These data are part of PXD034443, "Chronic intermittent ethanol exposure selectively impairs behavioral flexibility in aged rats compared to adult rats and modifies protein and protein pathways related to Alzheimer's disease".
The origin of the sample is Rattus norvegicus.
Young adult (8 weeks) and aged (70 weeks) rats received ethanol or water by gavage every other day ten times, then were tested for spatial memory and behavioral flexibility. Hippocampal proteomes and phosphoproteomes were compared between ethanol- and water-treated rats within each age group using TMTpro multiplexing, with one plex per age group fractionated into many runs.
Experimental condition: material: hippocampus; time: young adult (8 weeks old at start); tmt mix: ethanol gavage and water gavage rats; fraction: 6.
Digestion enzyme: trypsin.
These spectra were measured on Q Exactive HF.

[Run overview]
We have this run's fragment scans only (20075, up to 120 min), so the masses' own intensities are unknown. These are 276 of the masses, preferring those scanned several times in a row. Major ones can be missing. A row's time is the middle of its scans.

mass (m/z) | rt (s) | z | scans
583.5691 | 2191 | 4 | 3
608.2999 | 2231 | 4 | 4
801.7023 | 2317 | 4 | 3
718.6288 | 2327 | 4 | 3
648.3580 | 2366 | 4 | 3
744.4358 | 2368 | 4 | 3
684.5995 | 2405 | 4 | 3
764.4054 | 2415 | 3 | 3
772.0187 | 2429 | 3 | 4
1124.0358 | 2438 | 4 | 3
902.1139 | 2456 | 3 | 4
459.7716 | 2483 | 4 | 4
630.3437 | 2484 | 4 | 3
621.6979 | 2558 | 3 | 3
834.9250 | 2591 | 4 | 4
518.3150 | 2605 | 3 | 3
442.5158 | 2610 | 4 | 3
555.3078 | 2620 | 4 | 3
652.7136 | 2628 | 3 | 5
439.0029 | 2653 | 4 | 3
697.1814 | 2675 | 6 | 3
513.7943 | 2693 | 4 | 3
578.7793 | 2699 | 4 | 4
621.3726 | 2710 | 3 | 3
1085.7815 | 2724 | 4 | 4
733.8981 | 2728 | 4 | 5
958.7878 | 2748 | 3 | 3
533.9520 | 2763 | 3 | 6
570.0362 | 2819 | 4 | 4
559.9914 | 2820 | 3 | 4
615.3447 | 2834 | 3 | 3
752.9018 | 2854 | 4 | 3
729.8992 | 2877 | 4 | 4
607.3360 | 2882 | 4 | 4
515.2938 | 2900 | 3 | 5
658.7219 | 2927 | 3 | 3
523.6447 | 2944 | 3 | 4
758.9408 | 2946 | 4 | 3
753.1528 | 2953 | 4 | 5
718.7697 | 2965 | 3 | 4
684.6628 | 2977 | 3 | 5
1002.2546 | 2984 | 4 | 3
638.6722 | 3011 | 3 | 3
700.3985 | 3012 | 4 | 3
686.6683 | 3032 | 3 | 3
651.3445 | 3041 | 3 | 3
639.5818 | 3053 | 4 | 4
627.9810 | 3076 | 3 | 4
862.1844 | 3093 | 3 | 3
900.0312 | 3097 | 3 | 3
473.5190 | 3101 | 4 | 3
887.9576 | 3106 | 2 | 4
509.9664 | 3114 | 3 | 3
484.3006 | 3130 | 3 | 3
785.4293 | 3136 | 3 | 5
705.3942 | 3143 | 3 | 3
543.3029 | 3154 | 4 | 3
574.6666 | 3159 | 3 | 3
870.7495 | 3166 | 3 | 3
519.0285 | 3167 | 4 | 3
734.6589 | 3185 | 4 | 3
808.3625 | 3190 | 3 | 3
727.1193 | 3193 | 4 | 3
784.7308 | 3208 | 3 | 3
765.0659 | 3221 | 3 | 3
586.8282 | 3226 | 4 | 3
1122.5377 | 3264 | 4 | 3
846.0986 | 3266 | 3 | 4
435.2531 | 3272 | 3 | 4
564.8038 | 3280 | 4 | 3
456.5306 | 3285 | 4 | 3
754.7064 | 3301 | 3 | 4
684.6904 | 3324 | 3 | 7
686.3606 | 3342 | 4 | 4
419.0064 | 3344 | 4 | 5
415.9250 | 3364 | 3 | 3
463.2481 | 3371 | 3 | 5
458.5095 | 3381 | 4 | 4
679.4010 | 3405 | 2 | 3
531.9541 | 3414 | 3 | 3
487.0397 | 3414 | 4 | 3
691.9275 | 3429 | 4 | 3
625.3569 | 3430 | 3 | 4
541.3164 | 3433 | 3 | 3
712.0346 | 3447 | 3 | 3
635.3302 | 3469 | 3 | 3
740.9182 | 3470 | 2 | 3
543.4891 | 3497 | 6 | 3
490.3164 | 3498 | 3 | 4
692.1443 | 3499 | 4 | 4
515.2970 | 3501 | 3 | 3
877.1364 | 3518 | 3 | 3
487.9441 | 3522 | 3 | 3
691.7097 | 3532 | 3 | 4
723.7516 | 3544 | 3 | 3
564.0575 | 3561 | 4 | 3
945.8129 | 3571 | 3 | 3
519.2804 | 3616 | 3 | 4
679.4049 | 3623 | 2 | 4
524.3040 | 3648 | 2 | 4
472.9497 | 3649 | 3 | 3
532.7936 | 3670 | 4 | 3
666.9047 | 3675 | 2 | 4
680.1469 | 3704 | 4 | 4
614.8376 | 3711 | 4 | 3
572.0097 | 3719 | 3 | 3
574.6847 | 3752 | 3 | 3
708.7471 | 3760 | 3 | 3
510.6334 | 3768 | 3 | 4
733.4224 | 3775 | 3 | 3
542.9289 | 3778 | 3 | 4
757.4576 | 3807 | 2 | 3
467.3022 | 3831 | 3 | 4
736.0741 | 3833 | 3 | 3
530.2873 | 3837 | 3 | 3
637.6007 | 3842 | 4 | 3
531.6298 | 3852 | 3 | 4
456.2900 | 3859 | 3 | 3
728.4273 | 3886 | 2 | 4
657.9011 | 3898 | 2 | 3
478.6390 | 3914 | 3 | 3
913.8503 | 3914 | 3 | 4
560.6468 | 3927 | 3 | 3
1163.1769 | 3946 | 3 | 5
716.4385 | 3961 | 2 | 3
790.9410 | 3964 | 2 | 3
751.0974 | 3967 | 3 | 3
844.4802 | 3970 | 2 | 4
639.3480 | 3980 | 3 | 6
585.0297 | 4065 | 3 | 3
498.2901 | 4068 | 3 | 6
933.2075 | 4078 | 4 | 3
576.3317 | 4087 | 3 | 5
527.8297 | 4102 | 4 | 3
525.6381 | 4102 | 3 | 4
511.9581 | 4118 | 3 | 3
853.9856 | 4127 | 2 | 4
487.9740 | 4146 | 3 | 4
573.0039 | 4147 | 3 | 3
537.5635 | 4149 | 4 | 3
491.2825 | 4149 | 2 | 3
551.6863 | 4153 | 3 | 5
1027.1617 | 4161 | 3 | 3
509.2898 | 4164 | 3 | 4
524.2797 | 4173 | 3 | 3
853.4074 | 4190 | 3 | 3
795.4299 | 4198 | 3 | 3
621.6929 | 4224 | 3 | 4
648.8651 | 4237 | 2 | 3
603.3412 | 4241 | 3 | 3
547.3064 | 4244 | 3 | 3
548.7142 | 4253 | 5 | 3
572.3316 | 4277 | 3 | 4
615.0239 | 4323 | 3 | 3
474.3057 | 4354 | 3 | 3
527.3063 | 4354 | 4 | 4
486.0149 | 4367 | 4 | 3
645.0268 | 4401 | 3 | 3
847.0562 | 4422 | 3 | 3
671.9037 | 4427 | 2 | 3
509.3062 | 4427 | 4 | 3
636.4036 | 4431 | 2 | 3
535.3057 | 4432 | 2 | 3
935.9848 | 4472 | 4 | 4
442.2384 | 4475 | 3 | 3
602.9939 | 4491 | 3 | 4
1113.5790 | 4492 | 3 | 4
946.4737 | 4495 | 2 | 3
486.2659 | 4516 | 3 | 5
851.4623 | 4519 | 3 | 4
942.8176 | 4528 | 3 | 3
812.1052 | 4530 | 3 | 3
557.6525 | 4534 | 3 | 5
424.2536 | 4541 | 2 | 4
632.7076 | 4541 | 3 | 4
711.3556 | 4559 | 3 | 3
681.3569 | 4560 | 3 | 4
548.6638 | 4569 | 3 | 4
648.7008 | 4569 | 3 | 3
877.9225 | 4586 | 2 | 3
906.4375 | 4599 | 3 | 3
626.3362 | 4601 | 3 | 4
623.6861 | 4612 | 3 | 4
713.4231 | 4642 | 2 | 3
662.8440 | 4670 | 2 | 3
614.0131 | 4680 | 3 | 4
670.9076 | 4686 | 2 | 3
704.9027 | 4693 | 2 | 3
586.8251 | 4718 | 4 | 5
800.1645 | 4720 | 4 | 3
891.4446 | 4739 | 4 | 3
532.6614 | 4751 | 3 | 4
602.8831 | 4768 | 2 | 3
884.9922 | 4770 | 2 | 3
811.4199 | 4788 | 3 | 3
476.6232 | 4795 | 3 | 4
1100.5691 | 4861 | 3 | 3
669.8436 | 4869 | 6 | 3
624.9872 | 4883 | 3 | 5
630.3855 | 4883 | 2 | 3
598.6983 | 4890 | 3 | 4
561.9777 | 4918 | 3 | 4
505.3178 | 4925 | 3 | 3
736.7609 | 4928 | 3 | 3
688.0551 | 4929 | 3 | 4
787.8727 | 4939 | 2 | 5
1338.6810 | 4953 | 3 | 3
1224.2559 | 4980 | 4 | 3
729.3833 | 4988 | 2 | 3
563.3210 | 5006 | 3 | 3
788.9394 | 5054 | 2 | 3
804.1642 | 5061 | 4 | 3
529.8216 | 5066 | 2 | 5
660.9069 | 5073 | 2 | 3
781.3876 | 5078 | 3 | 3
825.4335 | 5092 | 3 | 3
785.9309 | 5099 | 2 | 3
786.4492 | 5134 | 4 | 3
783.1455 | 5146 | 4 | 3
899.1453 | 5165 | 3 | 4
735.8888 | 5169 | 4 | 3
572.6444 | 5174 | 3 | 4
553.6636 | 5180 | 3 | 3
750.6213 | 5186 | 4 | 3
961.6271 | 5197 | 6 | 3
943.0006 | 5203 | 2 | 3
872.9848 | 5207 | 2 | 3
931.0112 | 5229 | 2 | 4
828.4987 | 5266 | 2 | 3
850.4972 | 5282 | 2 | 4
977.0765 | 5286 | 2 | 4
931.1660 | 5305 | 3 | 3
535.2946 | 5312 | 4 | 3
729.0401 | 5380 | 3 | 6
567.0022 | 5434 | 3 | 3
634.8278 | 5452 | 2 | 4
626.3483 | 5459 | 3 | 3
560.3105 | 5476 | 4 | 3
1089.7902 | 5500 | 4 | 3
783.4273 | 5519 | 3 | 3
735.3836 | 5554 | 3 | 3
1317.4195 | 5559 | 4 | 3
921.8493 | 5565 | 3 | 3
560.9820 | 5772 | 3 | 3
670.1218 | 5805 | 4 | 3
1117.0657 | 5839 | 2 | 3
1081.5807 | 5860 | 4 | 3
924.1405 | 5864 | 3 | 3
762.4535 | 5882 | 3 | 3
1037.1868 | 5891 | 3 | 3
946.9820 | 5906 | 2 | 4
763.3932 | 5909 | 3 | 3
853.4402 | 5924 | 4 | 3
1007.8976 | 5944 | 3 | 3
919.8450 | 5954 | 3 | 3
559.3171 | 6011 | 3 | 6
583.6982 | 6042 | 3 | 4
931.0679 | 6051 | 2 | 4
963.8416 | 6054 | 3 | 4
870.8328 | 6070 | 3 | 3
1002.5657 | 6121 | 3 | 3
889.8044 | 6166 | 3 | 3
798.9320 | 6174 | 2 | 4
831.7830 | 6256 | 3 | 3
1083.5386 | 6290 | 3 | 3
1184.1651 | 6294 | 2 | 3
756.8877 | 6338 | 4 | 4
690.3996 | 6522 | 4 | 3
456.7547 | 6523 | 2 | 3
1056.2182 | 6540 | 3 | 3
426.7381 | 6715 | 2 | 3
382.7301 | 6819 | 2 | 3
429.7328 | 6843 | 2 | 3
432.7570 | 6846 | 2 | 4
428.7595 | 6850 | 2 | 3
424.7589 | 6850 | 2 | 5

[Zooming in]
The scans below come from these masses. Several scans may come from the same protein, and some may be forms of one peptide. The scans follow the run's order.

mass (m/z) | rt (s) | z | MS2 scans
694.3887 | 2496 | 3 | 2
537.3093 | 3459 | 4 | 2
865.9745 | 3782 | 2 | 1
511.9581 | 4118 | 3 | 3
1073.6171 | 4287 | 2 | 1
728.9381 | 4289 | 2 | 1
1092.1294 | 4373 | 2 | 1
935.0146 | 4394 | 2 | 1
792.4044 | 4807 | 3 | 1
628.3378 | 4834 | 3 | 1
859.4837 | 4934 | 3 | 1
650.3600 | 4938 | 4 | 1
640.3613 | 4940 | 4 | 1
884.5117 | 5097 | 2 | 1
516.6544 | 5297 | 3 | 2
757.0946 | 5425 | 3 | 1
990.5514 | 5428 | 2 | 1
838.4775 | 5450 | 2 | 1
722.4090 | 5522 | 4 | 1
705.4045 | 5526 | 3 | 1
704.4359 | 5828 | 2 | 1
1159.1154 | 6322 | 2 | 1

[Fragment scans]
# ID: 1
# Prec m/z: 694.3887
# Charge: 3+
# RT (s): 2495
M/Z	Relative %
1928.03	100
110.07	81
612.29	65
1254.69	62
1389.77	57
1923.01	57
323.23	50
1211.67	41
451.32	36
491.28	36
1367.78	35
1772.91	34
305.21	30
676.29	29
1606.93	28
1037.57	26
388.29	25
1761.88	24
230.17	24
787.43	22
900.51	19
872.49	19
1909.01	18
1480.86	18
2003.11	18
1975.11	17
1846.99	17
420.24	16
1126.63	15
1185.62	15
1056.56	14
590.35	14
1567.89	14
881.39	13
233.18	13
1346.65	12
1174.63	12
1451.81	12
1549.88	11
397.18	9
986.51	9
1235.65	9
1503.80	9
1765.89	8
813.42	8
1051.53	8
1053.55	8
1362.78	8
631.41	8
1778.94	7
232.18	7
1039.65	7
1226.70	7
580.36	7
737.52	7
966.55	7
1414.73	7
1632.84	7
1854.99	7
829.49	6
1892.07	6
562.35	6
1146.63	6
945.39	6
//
Ion assignments: y1 451.32; tag ion 305.21; y5 986.51; y2 580.36; b1 737.52; y2-H2O 562.35
Interpretation: [+304.2071]-K[+304.2071]C[+57.0215]PTDYQEK[+304.2071]
Est. probability: 90%
From: LMBR1 domain containing 2 (Lmbrd2, D3ZUP8)

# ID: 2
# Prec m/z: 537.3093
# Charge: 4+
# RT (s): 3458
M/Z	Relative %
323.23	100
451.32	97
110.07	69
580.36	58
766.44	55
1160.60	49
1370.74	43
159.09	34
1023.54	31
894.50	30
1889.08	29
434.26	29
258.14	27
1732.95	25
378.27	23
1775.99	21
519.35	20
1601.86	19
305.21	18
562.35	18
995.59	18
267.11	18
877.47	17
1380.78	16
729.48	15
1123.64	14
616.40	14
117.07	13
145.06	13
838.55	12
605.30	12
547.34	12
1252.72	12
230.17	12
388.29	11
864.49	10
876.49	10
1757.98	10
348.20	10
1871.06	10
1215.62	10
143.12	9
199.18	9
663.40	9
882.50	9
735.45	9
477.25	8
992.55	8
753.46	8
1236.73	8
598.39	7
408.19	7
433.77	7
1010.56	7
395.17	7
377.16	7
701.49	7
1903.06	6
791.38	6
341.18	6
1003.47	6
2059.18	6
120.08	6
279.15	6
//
Ion assignments: y1 451.32; immonium H 110.07; y2 580.36; y3 766.44; y6 1160.60; y8 1370.74; immonium W 159.09; y5 1023.54; y4 894.50; tag ion 305.21; b3 562.35; int. HE 267.11; y4-NH3 877.47; b10 1380.78; int. PIHEQ 605.30; b9 1252.72; y4-H2O 876.49; int. PIH 348.20; int. PIHE 477.25; int. HEQ 395.17; int. HEQ-H2O 377.16; int. PIHEQW 791.38
Interpretation: [+304.2071]-SGIITPIHEQWEK[+304.2071]
Est. probability: 98%
From: Proteasome inhibitor PI31 subunit (Psmf1, Q5XIU5)

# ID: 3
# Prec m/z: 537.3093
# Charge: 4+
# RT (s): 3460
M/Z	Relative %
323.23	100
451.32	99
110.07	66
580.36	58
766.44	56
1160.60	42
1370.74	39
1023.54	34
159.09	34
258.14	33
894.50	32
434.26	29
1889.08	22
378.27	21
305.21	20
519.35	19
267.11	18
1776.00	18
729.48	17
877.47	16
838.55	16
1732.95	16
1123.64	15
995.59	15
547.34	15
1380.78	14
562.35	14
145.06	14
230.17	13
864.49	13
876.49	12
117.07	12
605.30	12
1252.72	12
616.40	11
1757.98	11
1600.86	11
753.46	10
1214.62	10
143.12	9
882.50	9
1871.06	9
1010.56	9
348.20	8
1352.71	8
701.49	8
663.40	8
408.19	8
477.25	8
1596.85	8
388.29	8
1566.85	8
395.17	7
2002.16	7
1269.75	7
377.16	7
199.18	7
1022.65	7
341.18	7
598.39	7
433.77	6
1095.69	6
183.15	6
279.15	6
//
Same precursor as scan 2 and at about the same time. The peaks in common include that scan's b10, y1, y2, y3, y4, y5, y6 and y8.
Ion assignments: y1 451.32; immonium H 110.07; y2 580.36; y3 766.44; y6 1160.60; y8 1370.74; y5 1023.54; immonium W 159.09; y4 894.50; tag ion 305.21; int. HE 267.11; y4-NH3 877.47; b10 1380.78; b3 562.35; y4-H2O 876.49; int. PIHEQ 605.30; b9 1252.72; int. PIH 348.20; int. PIHE 477.25; b11 1566.85; int. HEQ 395.17; int. HEQ-H2O 377.16
Interpretation: [+304.2071]-SGIITPIHEQWEK[+304.2071]
Est. probability: 98%
From: Proteasome inhibitor PI31 subunit (Psmf1, Q5XIU5)

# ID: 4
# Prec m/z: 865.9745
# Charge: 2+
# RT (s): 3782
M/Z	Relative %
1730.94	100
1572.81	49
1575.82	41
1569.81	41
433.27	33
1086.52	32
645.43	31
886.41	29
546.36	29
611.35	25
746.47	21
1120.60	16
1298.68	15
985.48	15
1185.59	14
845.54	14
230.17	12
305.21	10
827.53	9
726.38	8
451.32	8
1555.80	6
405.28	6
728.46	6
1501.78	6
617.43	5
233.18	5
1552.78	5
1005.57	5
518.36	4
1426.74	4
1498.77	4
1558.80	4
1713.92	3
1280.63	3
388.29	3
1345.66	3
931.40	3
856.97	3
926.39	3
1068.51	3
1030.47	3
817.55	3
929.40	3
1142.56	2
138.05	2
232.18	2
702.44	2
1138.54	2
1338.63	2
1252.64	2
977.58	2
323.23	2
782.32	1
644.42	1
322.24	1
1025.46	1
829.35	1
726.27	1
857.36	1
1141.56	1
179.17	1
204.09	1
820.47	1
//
Ion assignments: parent 1730.94; b1 433.27; y6 1086.52; b3 645.43; y4 886.41; b2 546.36; y2 611.35; b4 746.47; b7 1120.60; y8 1298.68; y5 985.48; y7 1185.59; b5 845.54; tag ion 305.21; b5-H2O 827.53; y3 726.38; y1 451.32; a1 405.28; b4-H2O 728.46; a3 617.43; b6 1005.57; a2 518.36; b8 1280.63; parent-H2O(2+) 856.97; y6-H2O 1068.51; a5 817.55; a8 1252.64; a6 977.58
Interpretation: [+304.2071]-QLVTVC[+57.0215]DC[+57.0215]K[+304.2071]
Est. probability: 99%
From: Inositol polyphosphate-4-phosphatase type I A (Inpp4a, Q62784)

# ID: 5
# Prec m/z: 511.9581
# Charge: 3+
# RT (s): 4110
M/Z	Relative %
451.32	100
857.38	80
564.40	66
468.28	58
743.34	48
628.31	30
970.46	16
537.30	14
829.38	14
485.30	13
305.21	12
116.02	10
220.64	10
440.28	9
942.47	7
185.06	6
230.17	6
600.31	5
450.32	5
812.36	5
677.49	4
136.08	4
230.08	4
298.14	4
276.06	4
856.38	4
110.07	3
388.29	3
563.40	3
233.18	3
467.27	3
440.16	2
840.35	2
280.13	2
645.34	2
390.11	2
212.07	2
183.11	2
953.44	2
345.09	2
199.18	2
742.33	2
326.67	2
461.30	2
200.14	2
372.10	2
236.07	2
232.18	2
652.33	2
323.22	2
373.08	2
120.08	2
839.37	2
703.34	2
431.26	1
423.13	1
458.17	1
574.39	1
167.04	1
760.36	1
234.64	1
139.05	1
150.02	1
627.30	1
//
Ion assignments: y1 451.32; b4 857.38; y2 564.40; b1 468.28; b3 743.34; b2 628.31; b5 970.46; a4 829.38; tag ion 305.21; a1 440.28; a5 942.47; a2 600.31; y3 677.49; immonium Y 136.08; int. DN 230.08; int. C[+57.0215]D 276.06; b4-NH3 840.35; int. C[+57.0215]DN 390.11; b5-NH3 953.44; b4-H2O 839.37
Interpretation: [+304.2071]-YC[+57.0215]DNLLK[+304.2071]
Est. probability: 99%
From: Cullin 2 (Cul2, D4A0H4)

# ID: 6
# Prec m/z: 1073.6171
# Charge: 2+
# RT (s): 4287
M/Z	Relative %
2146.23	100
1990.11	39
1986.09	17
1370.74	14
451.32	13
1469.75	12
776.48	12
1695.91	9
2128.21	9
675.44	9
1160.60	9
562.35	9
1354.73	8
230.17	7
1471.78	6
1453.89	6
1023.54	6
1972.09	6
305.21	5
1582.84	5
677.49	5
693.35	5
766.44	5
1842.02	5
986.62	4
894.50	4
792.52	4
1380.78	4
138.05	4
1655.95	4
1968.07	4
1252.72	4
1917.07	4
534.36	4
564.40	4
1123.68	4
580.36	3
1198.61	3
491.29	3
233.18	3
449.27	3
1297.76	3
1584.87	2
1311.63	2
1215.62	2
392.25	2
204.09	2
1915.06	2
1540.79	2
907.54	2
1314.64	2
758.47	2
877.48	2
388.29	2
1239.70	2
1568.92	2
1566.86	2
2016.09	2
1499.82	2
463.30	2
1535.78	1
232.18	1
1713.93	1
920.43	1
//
Same neutral mass as scan 2, at another charge, but 14 min later. Shared peaks include that scan's b10, y1, y2, y3, y4, y5, y6 and y8.
Ion assignments: parent 2146.23; y8 1370.74; y1 451.32; b5 776.48; b12 1695.91; b4 675.44; y6 1160.60; b3 562.35; y9 1471.78; y5 1023.54; tag ion 305.21; y3 766.44; b7 986.62; y4 894.50; b10 1380.78; b9 1252.72; a3 534.36; b8 1123.68; y2 580.36; b2 449.27; y10 1584.87; b1 392.25; b5-H2O 758.47; y4-NH3 877.48; b11 1566.86
Interpretation: [+304.2071]-SGIITPIHEQWEK[+304.2071]
Est. probability: 90%
From: Proteasome inhibitor PI31 subunit (Psmf1, Q5XIU5)

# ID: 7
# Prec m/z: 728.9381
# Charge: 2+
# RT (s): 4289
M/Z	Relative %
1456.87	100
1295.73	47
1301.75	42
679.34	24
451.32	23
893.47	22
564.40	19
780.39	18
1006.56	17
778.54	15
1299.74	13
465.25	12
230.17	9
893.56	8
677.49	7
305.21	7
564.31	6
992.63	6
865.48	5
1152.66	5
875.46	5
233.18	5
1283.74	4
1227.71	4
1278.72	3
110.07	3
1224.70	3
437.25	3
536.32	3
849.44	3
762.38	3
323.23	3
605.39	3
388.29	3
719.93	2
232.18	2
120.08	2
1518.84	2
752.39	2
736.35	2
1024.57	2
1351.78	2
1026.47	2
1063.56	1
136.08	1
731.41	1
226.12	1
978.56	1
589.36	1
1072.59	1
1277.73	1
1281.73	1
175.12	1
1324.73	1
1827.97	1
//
Ion assignments: parent 1456.87; b3 679.34; y1 451.32; b5 893.47; y2 564.40; b4 780.39; b6 1006.56; y4 778.54; b1 465.25; y5 893.56; y3 677.49; tag ion 305.21; b2 564.31; y6 992.63; a5 865.48; b5-H2O 875.46; a1 437.25; a2 536.32; b4-H2O 762.38; parent-H2O(2+) 719.93; a4 752.39; a6 978.56
Interpretation: [+304.2071]-C[+57.0215]VDTILK[+304.2071]
Est. probability: 90%
Other contenders: [+304.2071]-C[+57.0215]VDTLLK[+304.2071] 10%
These differ only by I and L, which have the same mass.
From: LMBR1 domain containing 2 (Lmbrd2, D3ZUP8)

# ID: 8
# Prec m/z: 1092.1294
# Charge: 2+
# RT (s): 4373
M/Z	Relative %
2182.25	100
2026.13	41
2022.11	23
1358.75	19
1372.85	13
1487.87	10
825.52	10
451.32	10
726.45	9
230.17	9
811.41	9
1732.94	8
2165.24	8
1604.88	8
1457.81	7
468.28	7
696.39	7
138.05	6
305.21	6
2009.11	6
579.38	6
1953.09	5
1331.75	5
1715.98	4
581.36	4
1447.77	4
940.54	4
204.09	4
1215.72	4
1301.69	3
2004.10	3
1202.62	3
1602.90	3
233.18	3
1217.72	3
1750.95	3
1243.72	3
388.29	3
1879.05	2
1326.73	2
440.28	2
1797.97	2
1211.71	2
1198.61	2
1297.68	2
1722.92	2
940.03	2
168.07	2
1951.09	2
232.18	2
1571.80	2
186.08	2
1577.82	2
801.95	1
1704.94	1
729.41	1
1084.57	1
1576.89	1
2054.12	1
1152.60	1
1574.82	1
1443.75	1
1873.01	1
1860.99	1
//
Ion assignments: b6 1358.75; y6 1372.85; y7 1487.87; y4 825.52; y1 451.32; y3 726.45; b4 811.41; b9 1732.94; b8 1604.88; b7 1457.81; b1 468.28; b3 696.39; tag ion 305.21; y2 579.38; y9 1715.98; b2 581.36; y5 940.54; a5 1215.72; y8 1602.90; b5 1243.72; a1 440.28; y8(2+) 801.95; a9 1704.94; b7(2+) 729.41; a8 1576.89
Interpretation: [+304.2071]-YIDDK[+304.2071]DVFQK[+304.2071]
Est. probability: 99%
From: Cullin 2 (Cul2, D4A0H4)

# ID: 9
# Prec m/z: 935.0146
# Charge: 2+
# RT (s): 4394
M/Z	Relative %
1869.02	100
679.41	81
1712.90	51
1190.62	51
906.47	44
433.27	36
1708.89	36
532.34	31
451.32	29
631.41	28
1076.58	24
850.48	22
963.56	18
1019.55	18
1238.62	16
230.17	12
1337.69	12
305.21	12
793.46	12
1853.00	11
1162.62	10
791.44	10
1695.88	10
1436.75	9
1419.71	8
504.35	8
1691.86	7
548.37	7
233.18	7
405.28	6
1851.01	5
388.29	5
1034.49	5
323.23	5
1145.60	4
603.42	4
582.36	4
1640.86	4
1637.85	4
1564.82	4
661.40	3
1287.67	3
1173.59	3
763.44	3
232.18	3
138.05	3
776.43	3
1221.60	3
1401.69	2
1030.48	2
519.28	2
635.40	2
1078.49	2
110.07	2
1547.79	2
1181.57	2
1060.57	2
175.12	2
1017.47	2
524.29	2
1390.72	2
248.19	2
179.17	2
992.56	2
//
Ion assignments: parent 1869.02; y3 679.41; b8 1190.62; b5 906.47; b1 433.27; b2 532.34; y1 451.32; b3 631.41; b7 1076.58; y5 850.48; y6 963.56; b6 1019.55; y8 1238.62; y9 1337.69; tag ion 305.21; y4 793.46; a8 1162.62; b4 791.44; y10 1436.75; a2 504.35; a1 405.28; a3 603.42; y2 582.36; y3-H2O 661.40; b9 1287.67; b8-NH3 1173.59; a4 763.44; y4-NH3 776.43; y8-NH3 1221.60; b10-NH3 1401.69
Interpretation: [+304.2071]-QVVC[+57.0215]DLGNPMK[+304.2071]
Est. probability: 99%
From: Integrin subunit alpha V (Itgav, F1LZX9)

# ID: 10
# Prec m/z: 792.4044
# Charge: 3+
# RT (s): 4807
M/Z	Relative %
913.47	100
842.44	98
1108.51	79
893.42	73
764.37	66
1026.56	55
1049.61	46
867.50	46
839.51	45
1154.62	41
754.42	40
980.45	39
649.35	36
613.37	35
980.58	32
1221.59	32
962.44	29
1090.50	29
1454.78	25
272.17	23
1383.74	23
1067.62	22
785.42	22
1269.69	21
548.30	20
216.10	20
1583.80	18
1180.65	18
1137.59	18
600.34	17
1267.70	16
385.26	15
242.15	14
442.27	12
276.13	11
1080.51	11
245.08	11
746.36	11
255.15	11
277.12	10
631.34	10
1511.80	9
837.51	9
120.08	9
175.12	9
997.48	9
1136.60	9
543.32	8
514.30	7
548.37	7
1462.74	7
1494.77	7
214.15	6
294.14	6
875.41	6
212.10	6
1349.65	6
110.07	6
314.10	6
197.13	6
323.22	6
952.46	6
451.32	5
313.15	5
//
Ion assignments: y9 913.47; y8 842.44; b7 1108.51; b5 893.42; b4 764.37; y10 1026.56; y11 1154.62; b6 980.45; b3 649.35; y5 613.37; b8 1221.59; b6-H2O 962.44; b7-H2O 1090.50; y2 272.17; y7 785.42; b2 548.30; int. SQ 216.10; y11-NH3 1137.59; y12 1267.70; y3 385.26; int. QI 242.15; a7 1080.51; int. DE 245.08; b4-H2O 746.36; y2-NH3 255.15; b3-H2O 631.34; y1 175.12; y11-H2O 1136.60; y4 514.30; b10 1462.74; int. QI-CO 214.15; b5-H2O 875.41; b9 1349.65; a6 952.46
Interpretation: [+304.2071]-NETDESQIQLAGGDVELPR
Est. probability: 99%
From: Complexin 3 (Cplx3, D4ABY0)

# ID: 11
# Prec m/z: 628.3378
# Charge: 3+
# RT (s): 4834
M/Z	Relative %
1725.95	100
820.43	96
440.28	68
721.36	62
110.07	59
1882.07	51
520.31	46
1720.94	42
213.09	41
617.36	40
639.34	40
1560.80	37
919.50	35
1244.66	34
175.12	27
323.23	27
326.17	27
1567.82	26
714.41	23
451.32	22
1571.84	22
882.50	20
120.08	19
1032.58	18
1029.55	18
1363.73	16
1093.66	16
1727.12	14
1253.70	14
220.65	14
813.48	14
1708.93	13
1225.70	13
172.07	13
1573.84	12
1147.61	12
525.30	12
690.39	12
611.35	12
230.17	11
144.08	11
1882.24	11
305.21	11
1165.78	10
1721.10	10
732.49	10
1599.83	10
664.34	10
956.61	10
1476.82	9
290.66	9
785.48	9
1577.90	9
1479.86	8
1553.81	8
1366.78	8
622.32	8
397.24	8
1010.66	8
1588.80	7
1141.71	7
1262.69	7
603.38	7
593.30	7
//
Ion assignments: y8 820.43; y7 721.36; b3 639.34; y9 919.50; y12 1244.66; y1 175.12; int. PDL 326.17; immonium F 120.08; y10 1032.58; y11 1147.61; a3 611.35; tag ion 305.21; y6 664.34; b3-NH3 622.32; y5 593.30
Interpretation: [+304.2071]-NGYPDLVVGAFGVDR
Est. probability: 99%
From: Integrin subunit alpha V (Itgav, F1LZX9)

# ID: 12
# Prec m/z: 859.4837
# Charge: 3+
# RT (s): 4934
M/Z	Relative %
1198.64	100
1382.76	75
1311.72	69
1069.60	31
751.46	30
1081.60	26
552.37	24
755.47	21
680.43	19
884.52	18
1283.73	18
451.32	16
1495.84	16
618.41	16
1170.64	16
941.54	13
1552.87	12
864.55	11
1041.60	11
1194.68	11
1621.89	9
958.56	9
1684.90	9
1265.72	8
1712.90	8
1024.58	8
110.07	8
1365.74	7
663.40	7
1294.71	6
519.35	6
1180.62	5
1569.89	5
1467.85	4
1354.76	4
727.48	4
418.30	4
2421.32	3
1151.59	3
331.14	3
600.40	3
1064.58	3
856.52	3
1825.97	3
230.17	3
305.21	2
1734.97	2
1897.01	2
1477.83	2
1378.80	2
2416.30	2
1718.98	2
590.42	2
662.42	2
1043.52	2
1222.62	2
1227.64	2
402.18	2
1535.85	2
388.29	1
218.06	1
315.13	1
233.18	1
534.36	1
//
Ion assignments: b8 1198.64; b10 1382.76; b9 1311.72; b7 1069.60; y4 751.46; y7 1081.60; y2 552.37; b4 755.47; y3 680.43; b5 884.52; a9 1283.73; y1 451.32; b11 1495.84; b3 618.41; a8 1170.64; b6 941.54; b12 1552.87; y5 864.55; a7 1041.60; y8 1194.68; a13 1684.90; y9 1265.72; b13 1712.90; y6 1024.58; immonium H 110.07; b10-NH3 1365.74; y3-NH3 663.40; b9-NH3 1294.71; b2 519.35; b8-H2O 1180.62; a11 1467.85; a10 1354.76; a4 727.48; b1 418.30; int. LGC[+57.0215] 331.14; b3-H2O 600.40; y7-NH3 1064.58; a5 856.52; b14 1825.97; tag ion 305.21; b15 1897.01; b11-H2O 1477.83; y10 1378.80; a3 590.42; y3-H2O 662.42; int. ALGC[+57.0215] 402.18; b12-NH3 1535.85; int. GC[+57.0215] 218.06; int. EGQ 315.13; y2-H2O 534.36
Interpretation: [+304.2071]-LTVHEGQELALGC[+57.0215]LAQTK[+304.2071]
Est. probability: 99%
From: Immunoglobulin superfamily member 8 (Igsf8, A0A8I6ANQ3)

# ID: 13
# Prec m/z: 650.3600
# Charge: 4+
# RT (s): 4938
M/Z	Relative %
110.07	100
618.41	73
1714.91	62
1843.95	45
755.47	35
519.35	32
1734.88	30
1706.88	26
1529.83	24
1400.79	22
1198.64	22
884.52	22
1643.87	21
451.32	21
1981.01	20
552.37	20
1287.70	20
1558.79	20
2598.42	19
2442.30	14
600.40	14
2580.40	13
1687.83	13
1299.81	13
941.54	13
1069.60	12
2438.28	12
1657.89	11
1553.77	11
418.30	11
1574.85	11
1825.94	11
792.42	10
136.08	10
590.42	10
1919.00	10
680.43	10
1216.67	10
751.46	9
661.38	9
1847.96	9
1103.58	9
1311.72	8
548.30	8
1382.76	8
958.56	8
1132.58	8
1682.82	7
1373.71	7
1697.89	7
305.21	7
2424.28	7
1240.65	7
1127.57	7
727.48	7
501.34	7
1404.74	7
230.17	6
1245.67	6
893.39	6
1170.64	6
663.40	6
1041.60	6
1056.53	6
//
Ion assignments: -
Interpretation: no peptide assigned

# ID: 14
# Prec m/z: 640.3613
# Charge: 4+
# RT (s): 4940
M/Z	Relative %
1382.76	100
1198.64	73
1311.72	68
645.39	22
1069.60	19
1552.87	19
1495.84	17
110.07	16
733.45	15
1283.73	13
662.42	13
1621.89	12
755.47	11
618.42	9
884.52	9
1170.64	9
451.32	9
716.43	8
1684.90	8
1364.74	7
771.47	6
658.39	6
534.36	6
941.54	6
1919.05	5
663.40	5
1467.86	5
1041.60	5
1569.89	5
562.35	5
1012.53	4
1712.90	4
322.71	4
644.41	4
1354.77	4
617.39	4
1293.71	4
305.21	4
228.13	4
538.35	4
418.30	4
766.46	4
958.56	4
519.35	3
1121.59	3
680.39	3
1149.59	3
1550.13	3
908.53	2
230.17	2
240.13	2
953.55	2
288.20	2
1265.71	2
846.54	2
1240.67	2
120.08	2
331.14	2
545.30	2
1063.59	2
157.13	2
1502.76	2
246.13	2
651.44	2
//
Against scan 12, this peptide measures about 18.01 Da lighter. Recurring here: scan 12's b7, b8, b9, b10, b11, b12, b13 and y1. Moved by the same mass: that scan's y2 to 534.36, y3 to 662.42, y4 to 733.45, y5 to 846.54, y7 to 1063.59.
Ion assignments: b10 1382.76; b8 1198.64; b9 1311.72; y3-NH3 645.39; b7 1069.60; b12 1552.87; b11 1495.84; immonium H 110.07; y4 733.45; a9 1283.73; y3 662.42; b4 755.47; b3 618.42; b5 884.52; a8 1170.64; y1 451.32; y4-NH3 716.43; a13 1684.90; b10-H2O 1364.74; y2 534.36; b6 941.54; a7 1041.60; b13 1712.90; y3-H2O(2+) 322.71; y3-H2O 644.41; a10 1354.77; b9-H2O 1293.71; tag ion 305.21; b1 418.30; b2 519.35; y5 846.54; int. LGC[+57.0215] 331.14; y7 1063.59
Interpretation: [+304.2071]-LTVHEGQELALGC[+57.0215]LAQT[-18.0106]K[+304.2071]
Est. probability: 90%
From: Immunoglobulin superfamily member 8 (Igsf8, A0A8I6ANQ3)

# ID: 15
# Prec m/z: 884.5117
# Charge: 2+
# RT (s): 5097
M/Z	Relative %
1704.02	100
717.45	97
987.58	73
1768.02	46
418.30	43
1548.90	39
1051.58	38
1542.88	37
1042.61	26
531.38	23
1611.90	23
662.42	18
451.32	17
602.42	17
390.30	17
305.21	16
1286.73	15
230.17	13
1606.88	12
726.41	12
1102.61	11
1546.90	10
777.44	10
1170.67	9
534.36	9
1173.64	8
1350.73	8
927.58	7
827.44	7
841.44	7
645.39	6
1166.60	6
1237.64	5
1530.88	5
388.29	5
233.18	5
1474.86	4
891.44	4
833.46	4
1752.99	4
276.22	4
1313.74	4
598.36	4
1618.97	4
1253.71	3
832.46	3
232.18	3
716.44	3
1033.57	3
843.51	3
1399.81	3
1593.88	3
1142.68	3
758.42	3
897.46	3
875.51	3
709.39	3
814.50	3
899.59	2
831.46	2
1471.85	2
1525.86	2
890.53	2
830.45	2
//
Ion assignments: b4 717.45; y6-CH4SO 987.58; parent 1768.02; b1 418.30; y6 1051.58; b7 1042.61; b2 531.38; y3-CH4SO 662.42; y1 451.32; b3 602.42; a1 390.30; tag ion 305.21; y9-CH4SO 1286.73; y3 726.41; y7-CH4SO 1102.61; y4-CH4SO 777.44; b8 1170.67; y2-CH4SO 534.36; y8-CH4SO 1173.64; y9 1350.73; b6 927.58; y4 841.44; y7 1166.60; y8 1237.64; y2 598.36; b9-CH4SO 1253.71; y6-H2O 1033.57; a8 1142.68; parent-H2O(2+) 875.51; y3-NH3 709.39; b5 814.50; a6 899.59; y5-CH4SO 890.53
Interpretation: [+304.2071]-ILADPLDQM[+15.9949]K[+304.2071]
Est. probability: 99%
From: Reticulon-1 (Rtn1, Q64548)

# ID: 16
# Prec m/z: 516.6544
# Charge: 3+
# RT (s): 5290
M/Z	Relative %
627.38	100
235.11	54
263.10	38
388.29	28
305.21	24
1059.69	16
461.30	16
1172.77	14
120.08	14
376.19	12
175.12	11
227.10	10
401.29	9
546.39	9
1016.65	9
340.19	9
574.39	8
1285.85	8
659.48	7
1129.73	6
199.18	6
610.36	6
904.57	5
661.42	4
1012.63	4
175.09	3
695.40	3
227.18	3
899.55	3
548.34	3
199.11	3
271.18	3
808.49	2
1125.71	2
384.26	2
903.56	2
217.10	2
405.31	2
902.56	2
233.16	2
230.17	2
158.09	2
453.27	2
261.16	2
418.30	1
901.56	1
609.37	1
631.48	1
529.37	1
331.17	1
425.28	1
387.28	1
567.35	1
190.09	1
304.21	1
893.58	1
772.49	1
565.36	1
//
Ion assignments: y5 627.38; a2 235.11; b2 263.10; tag ion 305.21; y6 1059.69; y7 1172.77; immonium F 120.08; b3 376.19; y1 175.12; int. PE 227.10; y3 401.29; int. LK[+304.2071] 546.39; int. PEL 340.19; y8 1285.85; int. LLK[+304.2071] 659.48; int. LL-CO 199.18; y5-NH3 610.36; int. LL 227.18; int. PE-CO 199.11; y2-NH3 271.18; y3-NH3 384.26; b5-H2O 903.56; int. FL-CO 233.16; y1-NH3 158.09; int. PELL 453.27; int. FL 261.16; y5-H2O 609.37; int. LK[+304.2071]PE 772.49
Interpretation: DFLLK[+304.2071]PELLR
Est. probability: 99%
From: ATP-dependent RNA helicase DDX39A (Ddx39a, Q5U216) (or a close relative)

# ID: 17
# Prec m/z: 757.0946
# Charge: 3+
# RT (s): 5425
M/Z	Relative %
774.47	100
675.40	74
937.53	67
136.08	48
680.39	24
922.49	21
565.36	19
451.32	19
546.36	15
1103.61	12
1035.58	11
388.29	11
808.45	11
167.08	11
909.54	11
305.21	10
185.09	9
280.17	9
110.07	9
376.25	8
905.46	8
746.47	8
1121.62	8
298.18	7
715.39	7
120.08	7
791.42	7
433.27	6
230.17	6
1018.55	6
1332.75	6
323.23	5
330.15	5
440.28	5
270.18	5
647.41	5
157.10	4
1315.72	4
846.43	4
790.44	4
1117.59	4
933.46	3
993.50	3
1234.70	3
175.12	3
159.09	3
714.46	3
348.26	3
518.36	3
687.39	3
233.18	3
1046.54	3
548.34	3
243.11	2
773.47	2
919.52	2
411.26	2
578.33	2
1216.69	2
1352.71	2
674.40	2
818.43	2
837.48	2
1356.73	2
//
Ion assignments: b5 774.47; b4 675.40; b6 937.53; immonium Y 136.08; y3 680.39; y5 922.49; y2 565.36; y1 451.32; b3 546.36; b8-H2O 1103.61; y6 1035.58; y4 808.45; int. PS-H2O 167.08; a6 909.54; tag ion 305.21; int. PS 185.09; int. PSI-H2O 280.17; b1 376.25; y5-NH3 905.46; a5 746.47; b8 1121.62; int. PSI 298.18; y4-NH3 791.42; b2 433.27; y6-NH3 1018.55; y9 1332.75; a4 647.41; int. PS-CO 157.10; y9-NH3 1315.72; y4-H2O 790.44; b9 1234.70; a1 348.26; a3 518.36; y2-NH3 548.34; int. NQ 243.11; b6-H2O 919.52; int. PSIL 411.26; b9-H2O 1216.69
Interpretation: [+304.2071]-AGLEVYPSILNQDNK[+304.2071]
Est. probability: 99%
From: Integrin subunit alpha V (Itgav, F1LZX9)

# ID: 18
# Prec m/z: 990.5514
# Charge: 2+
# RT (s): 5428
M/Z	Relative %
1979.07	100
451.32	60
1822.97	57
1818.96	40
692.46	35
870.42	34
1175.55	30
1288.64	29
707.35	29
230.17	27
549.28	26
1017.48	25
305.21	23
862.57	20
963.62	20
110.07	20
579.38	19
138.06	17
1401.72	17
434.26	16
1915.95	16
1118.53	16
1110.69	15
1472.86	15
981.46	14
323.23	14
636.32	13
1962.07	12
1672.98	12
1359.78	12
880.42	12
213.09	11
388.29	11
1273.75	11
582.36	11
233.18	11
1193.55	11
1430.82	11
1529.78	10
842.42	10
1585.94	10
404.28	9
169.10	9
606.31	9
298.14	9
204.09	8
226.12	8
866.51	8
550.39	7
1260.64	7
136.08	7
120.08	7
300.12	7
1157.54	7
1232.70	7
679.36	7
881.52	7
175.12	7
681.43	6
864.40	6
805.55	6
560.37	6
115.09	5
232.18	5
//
Ion assignments: y1 451.32; y3 692.46; b5 870.42; b8 1175.55; b9 1288.64; b4 707.35; b2 549.28; b6 1017.48; tag ion 305.21; y5 862.57; y6 963.62; y2 579.38; b10 1401.72; b1 434.26; b7 1118.53; y7 1110.69; b3 636.32; y8 1273.75; b11 1529.78; a5 842.42; a9 1260.64; immonium Y 136.08; immonium F 120.08; b8-H2O 1157.54; a4 679.36; y4 805.55
Interpretation: [+304.2071]-EDSAYFTGILQK[+304.2071]
Est. probability: 99%
From: Reticulon-1 (Rtn1, Q64548)

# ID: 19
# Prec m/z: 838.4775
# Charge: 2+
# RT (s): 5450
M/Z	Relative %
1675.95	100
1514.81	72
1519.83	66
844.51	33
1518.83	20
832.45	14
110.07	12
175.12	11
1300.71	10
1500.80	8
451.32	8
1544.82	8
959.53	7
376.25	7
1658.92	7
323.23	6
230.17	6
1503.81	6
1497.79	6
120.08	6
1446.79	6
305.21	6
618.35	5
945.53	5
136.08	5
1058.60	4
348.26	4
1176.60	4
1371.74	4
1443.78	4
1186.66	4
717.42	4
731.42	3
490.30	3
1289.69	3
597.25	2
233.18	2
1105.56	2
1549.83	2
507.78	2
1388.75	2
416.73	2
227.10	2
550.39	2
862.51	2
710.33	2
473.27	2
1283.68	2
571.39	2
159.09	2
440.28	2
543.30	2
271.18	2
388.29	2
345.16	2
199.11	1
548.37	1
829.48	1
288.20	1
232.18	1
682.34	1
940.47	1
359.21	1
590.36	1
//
Ion assignments: parent 1675.95; y7 844.51; b5 832.45; y1 175.12; y11 1300.71; y8 959.53; b1 376.25; tag ion 305.21; b3 618.35; b6 945.53; y9 1058.60; a1 348.26; b8 1176.60; y10 1186.66; b4 717.42; y6 731.42; b2 490.30; b9 1289.69; b7 1105.56; b10 1388.75; b2-NH3 473.27; y11-NH3 1283.68; y5 571.39; y2-NH3 271.18; int. IC[+57.0215]A 345.16; parent-H2O(2+) 829.48; y2 288.20; a3 590.36
Interpretation: [+304.2071]-ANQVDIC[+57.0215]ALVLR
Est. probability: 99%
From: Mitochondrial ribosomal protein S24 (Mrps24, A9UMV2)

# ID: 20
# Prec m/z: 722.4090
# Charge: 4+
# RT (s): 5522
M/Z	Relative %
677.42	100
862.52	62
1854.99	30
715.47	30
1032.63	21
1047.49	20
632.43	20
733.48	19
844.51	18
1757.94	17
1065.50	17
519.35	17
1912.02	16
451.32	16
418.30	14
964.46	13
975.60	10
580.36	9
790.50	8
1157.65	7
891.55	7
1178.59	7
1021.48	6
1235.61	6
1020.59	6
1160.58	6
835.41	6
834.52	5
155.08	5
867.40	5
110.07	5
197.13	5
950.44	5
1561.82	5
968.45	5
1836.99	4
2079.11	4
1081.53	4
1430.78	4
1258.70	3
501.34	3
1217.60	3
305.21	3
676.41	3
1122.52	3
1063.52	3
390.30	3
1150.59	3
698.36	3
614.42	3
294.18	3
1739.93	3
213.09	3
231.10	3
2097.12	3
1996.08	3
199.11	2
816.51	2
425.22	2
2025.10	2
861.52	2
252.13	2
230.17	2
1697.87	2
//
Ion assignments: y3 677.42; b5 862.52; y14 1854.99; b4-H2O 715.47; b7 1032.63; b3 632.43; b4 733.48; b5-H2O 844.51; y13 1757.94; b2 519.35; y15 1912.02; y1 451.32; b1 418.30; b6 975.60; y2 580.36; y4 790.50; y7 1157.65; y5 891.55; y6 1020.59; a5 834.52; int. GP 155.08; immonium H 110.07; int. PV 197.13; y11 1561.82; y14-H2O 1836.99; b17-H2O 2079.11; y10 1430.78; y8 1258.70; b2-H2O 501.34; tag ion 305.21; a1 390.30; b3-H2O 614.42; int. PPV 294.18; y13-H2O 1739.93; int. TE-H2O 213.09; int. TE 231.10; b17 2097.12; b16 1996.08; int. PPVM 425.22; y16 2025.10; int. GPP 252.13
Interpretation: [+304.2071]-ITLTEIGPPVMTATHETIPEK[+304.2071]
Est. probability: 99%
From: Reticulon-1 (Rtn1, Q64548)

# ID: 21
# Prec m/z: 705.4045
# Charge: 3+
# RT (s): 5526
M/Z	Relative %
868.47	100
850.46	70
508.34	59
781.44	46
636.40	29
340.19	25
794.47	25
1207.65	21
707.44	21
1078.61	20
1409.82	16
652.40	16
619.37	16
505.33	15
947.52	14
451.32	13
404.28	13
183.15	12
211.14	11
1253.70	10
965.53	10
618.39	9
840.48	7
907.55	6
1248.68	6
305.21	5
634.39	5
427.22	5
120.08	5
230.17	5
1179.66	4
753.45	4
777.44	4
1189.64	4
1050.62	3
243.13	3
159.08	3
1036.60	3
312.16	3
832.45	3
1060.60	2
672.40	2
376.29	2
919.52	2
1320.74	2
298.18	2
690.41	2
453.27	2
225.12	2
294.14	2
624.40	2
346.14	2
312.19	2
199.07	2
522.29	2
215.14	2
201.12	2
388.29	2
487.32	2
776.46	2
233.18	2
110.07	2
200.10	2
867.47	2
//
Ion assignments: b5 868.47; b5-H2O 850.46; y2 508.34; b4 781.44; y3 636.40; int. PLE 340.19; y5 794.47; b8 1207.65; y4 707.44; b7 1078.61; b3 652.40; y3-NH3 619.37; b2 505.33; b6-H2O 947.52; y1 451.32; b1 404.28; int. PL-CO 183.15; int. PL 211.14; b6 965.53; y3-H2O 618.39; a5 840.48; y6 907.55; tag ion 305.21; b3-H2O 634.39; int. ESPL 427.22; immonium F 120.08; a8 1179.66; a4 753.45; y5-NH3 777.44; b8-H2O 1189.64; a7 1050.62; int. LE 243.13; int. SA 159.08; y7 1036.60; b7-H2O 1060.60; a1 376.29; b9 1320.74; int. SPL 298.18; y4-NH3 690.41; int. PLEL 453.27; int. LE-H2O 225.12; a3 624.40; int. LE-CO 215.14; int. LS 201.12; b2-H2O 487.32; y5-H2O 776.46; int. AQ 200.10
Interpretation: [+304.2071]-VTFESPLELSAQGK[+304.2071]
Est. probability: 99%
From: NMDA receptor synaptonuclear signaling and neuronal migration factor (Nsmf, Q9EPI6)

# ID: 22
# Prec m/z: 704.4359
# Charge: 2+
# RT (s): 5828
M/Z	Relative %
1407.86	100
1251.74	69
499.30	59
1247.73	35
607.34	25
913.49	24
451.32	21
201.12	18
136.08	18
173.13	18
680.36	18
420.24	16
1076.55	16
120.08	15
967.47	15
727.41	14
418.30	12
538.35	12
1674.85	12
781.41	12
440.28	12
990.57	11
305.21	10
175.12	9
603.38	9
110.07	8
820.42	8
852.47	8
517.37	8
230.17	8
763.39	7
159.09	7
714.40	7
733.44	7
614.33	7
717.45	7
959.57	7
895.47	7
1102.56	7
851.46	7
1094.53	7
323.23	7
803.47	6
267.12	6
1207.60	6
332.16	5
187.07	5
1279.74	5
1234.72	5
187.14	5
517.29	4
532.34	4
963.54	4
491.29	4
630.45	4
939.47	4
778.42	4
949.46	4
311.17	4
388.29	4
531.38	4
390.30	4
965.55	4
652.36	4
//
Ion assignments: parent 1407.86; immonium F 120.08; b1 418.30; y9 990.57; tag ion 305.21; y1 175.12; b3 630.45; y7 778.42; b2 531.38; a1 390.30
Interpretation: [+304.2071]-ILVATNLFGR
Est. probability: 90%
From: ATP-dependent RNA helicase DDX39A (Ddx39a, Q5U216) (or a close relative)

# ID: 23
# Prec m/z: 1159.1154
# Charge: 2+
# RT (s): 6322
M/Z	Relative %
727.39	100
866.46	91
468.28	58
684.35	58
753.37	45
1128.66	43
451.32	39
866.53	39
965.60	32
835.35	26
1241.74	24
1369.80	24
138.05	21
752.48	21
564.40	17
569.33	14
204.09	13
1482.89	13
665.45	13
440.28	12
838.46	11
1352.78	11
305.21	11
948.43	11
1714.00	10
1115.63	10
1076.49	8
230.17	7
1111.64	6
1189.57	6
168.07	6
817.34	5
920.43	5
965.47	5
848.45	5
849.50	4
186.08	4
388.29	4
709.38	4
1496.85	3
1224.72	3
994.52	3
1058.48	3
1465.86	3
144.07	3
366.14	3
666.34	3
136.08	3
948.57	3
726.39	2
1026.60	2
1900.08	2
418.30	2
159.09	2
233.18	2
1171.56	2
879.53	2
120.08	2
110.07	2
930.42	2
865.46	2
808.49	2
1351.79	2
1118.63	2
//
Ion assignments: b1 468.28; b3 684.35; y7 1128.66; y1 451.32; y5 866.53; y6 965.60; b4 835.35; y8 1241.74; y9 1369.80; y4 752.48; y2 564.40; b2 569.33; y10 1482.89; y3 665.45; a1 440.28; y9-NH3 1352.78; tag ion 305.21; b5 948.43; b6 1076.49; y7-NH3 1111.64; b7 1189.57; b4-H2O 817.34; a5 920.43; y5-NH3 849.50; y8-NH3 1224.72; b6-H2O 1058.48; y10-NH3 1465.86; b3-H2O 666.34; immonium Y 136.08; y6-NH3 948.57; b7-H2O 1171.56; b5-H2O 930.42; y9-H2O 1351.79
Interpretation: [+304.2071]-YTDC[+47.9847]LQLYVNSTLK[+304.2071]
Est. probability: 90%
From: Reticulon-1 (Rtn1, Q64548)

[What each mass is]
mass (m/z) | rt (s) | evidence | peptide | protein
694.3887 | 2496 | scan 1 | [+304.2071]-K[+304.2071]C[+57.0215]PTDYQEK[+304.2071] | Lmbrd2
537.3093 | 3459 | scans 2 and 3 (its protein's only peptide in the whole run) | [+304.2071]-SGIITPIHEQWEK[+304.2071] | Psmf1 (rests on one peptide)
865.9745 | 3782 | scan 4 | [+304.2071]-QLVTVC[+57.0215]DC[+57.0215]K[+304.2071] | Inpp4a
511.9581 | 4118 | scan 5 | [+304.2071]-YC[+57.0215]DNLLK[+304.2071] | Cul2
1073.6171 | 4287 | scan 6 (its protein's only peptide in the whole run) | [+304.2071]-SGIITPIHEQWEK[+304.2071] | Psmf1 (rests on one peptide)
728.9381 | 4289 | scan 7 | [+304.2071]-C[+57.0215]VDTILK[+304.2071] | Lmbrd2
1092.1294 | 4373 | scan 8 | [+304.2071]-YIDDK[+304.2071]DVFQK[+304.2071] | Cul2
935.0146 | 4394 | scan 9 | [+304.2071]-QVVC[+57.0215]DLGNPMK[+304.2071] | Itgav
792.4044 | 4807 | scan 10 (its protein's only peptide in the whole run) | [+304.2071]-NETDESQIQLAGGDVELPR | Cplx3 (rests on one peptide)
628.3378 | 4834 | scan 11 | [+304.2071]-NGYPDLVVGAFGVDR | Itgav
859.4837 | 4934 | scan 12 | [+304.2071]-LTVHEGQELALGC[+57.0215]LAQTK[+304.2071] | Igsf8
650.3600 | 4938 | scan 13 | unlabelled | -
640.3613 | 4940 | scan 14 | [+304.2071]-LTVHEGQELALGC[+57.0215]LAQT[-18.0106]K[+304.2071] | Igsf8
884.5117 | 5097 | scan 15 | [+304.2071]-ILADPLDQM[+15.9949]K[+304.2071] | Rtn1
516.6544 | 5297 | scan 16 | DFLLK[+304.2071]PELLR | Ddx39a (or a close relative)
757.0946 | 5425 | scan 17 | [+304.2071]-AGLEVYPSILNQDNK[+304.2071] | Itgav
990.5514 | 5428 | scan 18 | [+304.2071]-EDSAYFTGILQK[+304.2071] | Rtn1
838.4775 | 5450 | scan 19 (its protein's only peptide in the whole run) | [+304.2071]-ANQVDIC[+57.0215]ALVLR | Mrps24 (rests on one peptide)
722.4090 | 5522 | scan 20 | [+304.2071]-ITLTEIGPPVMTATHETIPEK[+304.2071] | Rtn1
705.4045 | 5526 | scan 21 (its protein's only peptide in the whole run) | [+304.2071]-VTFESPLELSAQGK[+304.2071] | Nsmf (rests on one peptide)
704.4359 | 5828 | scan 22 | [+304.2071]-ILVATNLFGR | Ddx39a (or a close relative)
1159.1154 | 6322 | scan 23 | [+304.2071]-YTDC[+47.9847]LQLYVNSTLK[+304.2071] | Rtn1

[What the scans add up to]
- Scans 1 and 7: 2 peptides of LMBR1 domain containing 2 (Lmbrd2, D3ZUP8). These scans cover residues 267-282 of its 694 residues.
- Scans 5 and 8: 2 peptides of Cullin 2 (Cul2, D4A0H4). These scans cover residues 394-400 and 424-433 of its 745 residues.
- Scans 9, 11 and 17: 3 peptides of Integrin subunit alpha V (Itgav, F1LZX9). These scans cover residues 447-461, 475-489 and 708-718 of its 1043 residues.
- Scans 15, 18, 20 and 23: 4 peptides of Reticulon-1 (Rtn1, Q64548). These scans cover residues 116-127, 179-188, 281-301 and 676-689 of its 777 residues.
- Scans 16 and 22: 2 peptides of ATP-dependent RNA helicase DDX39A (Ddx39a, Q5U216). These scans cover residues 48-57 and 339-348 of its 427 residues. Each could also come from a close relative.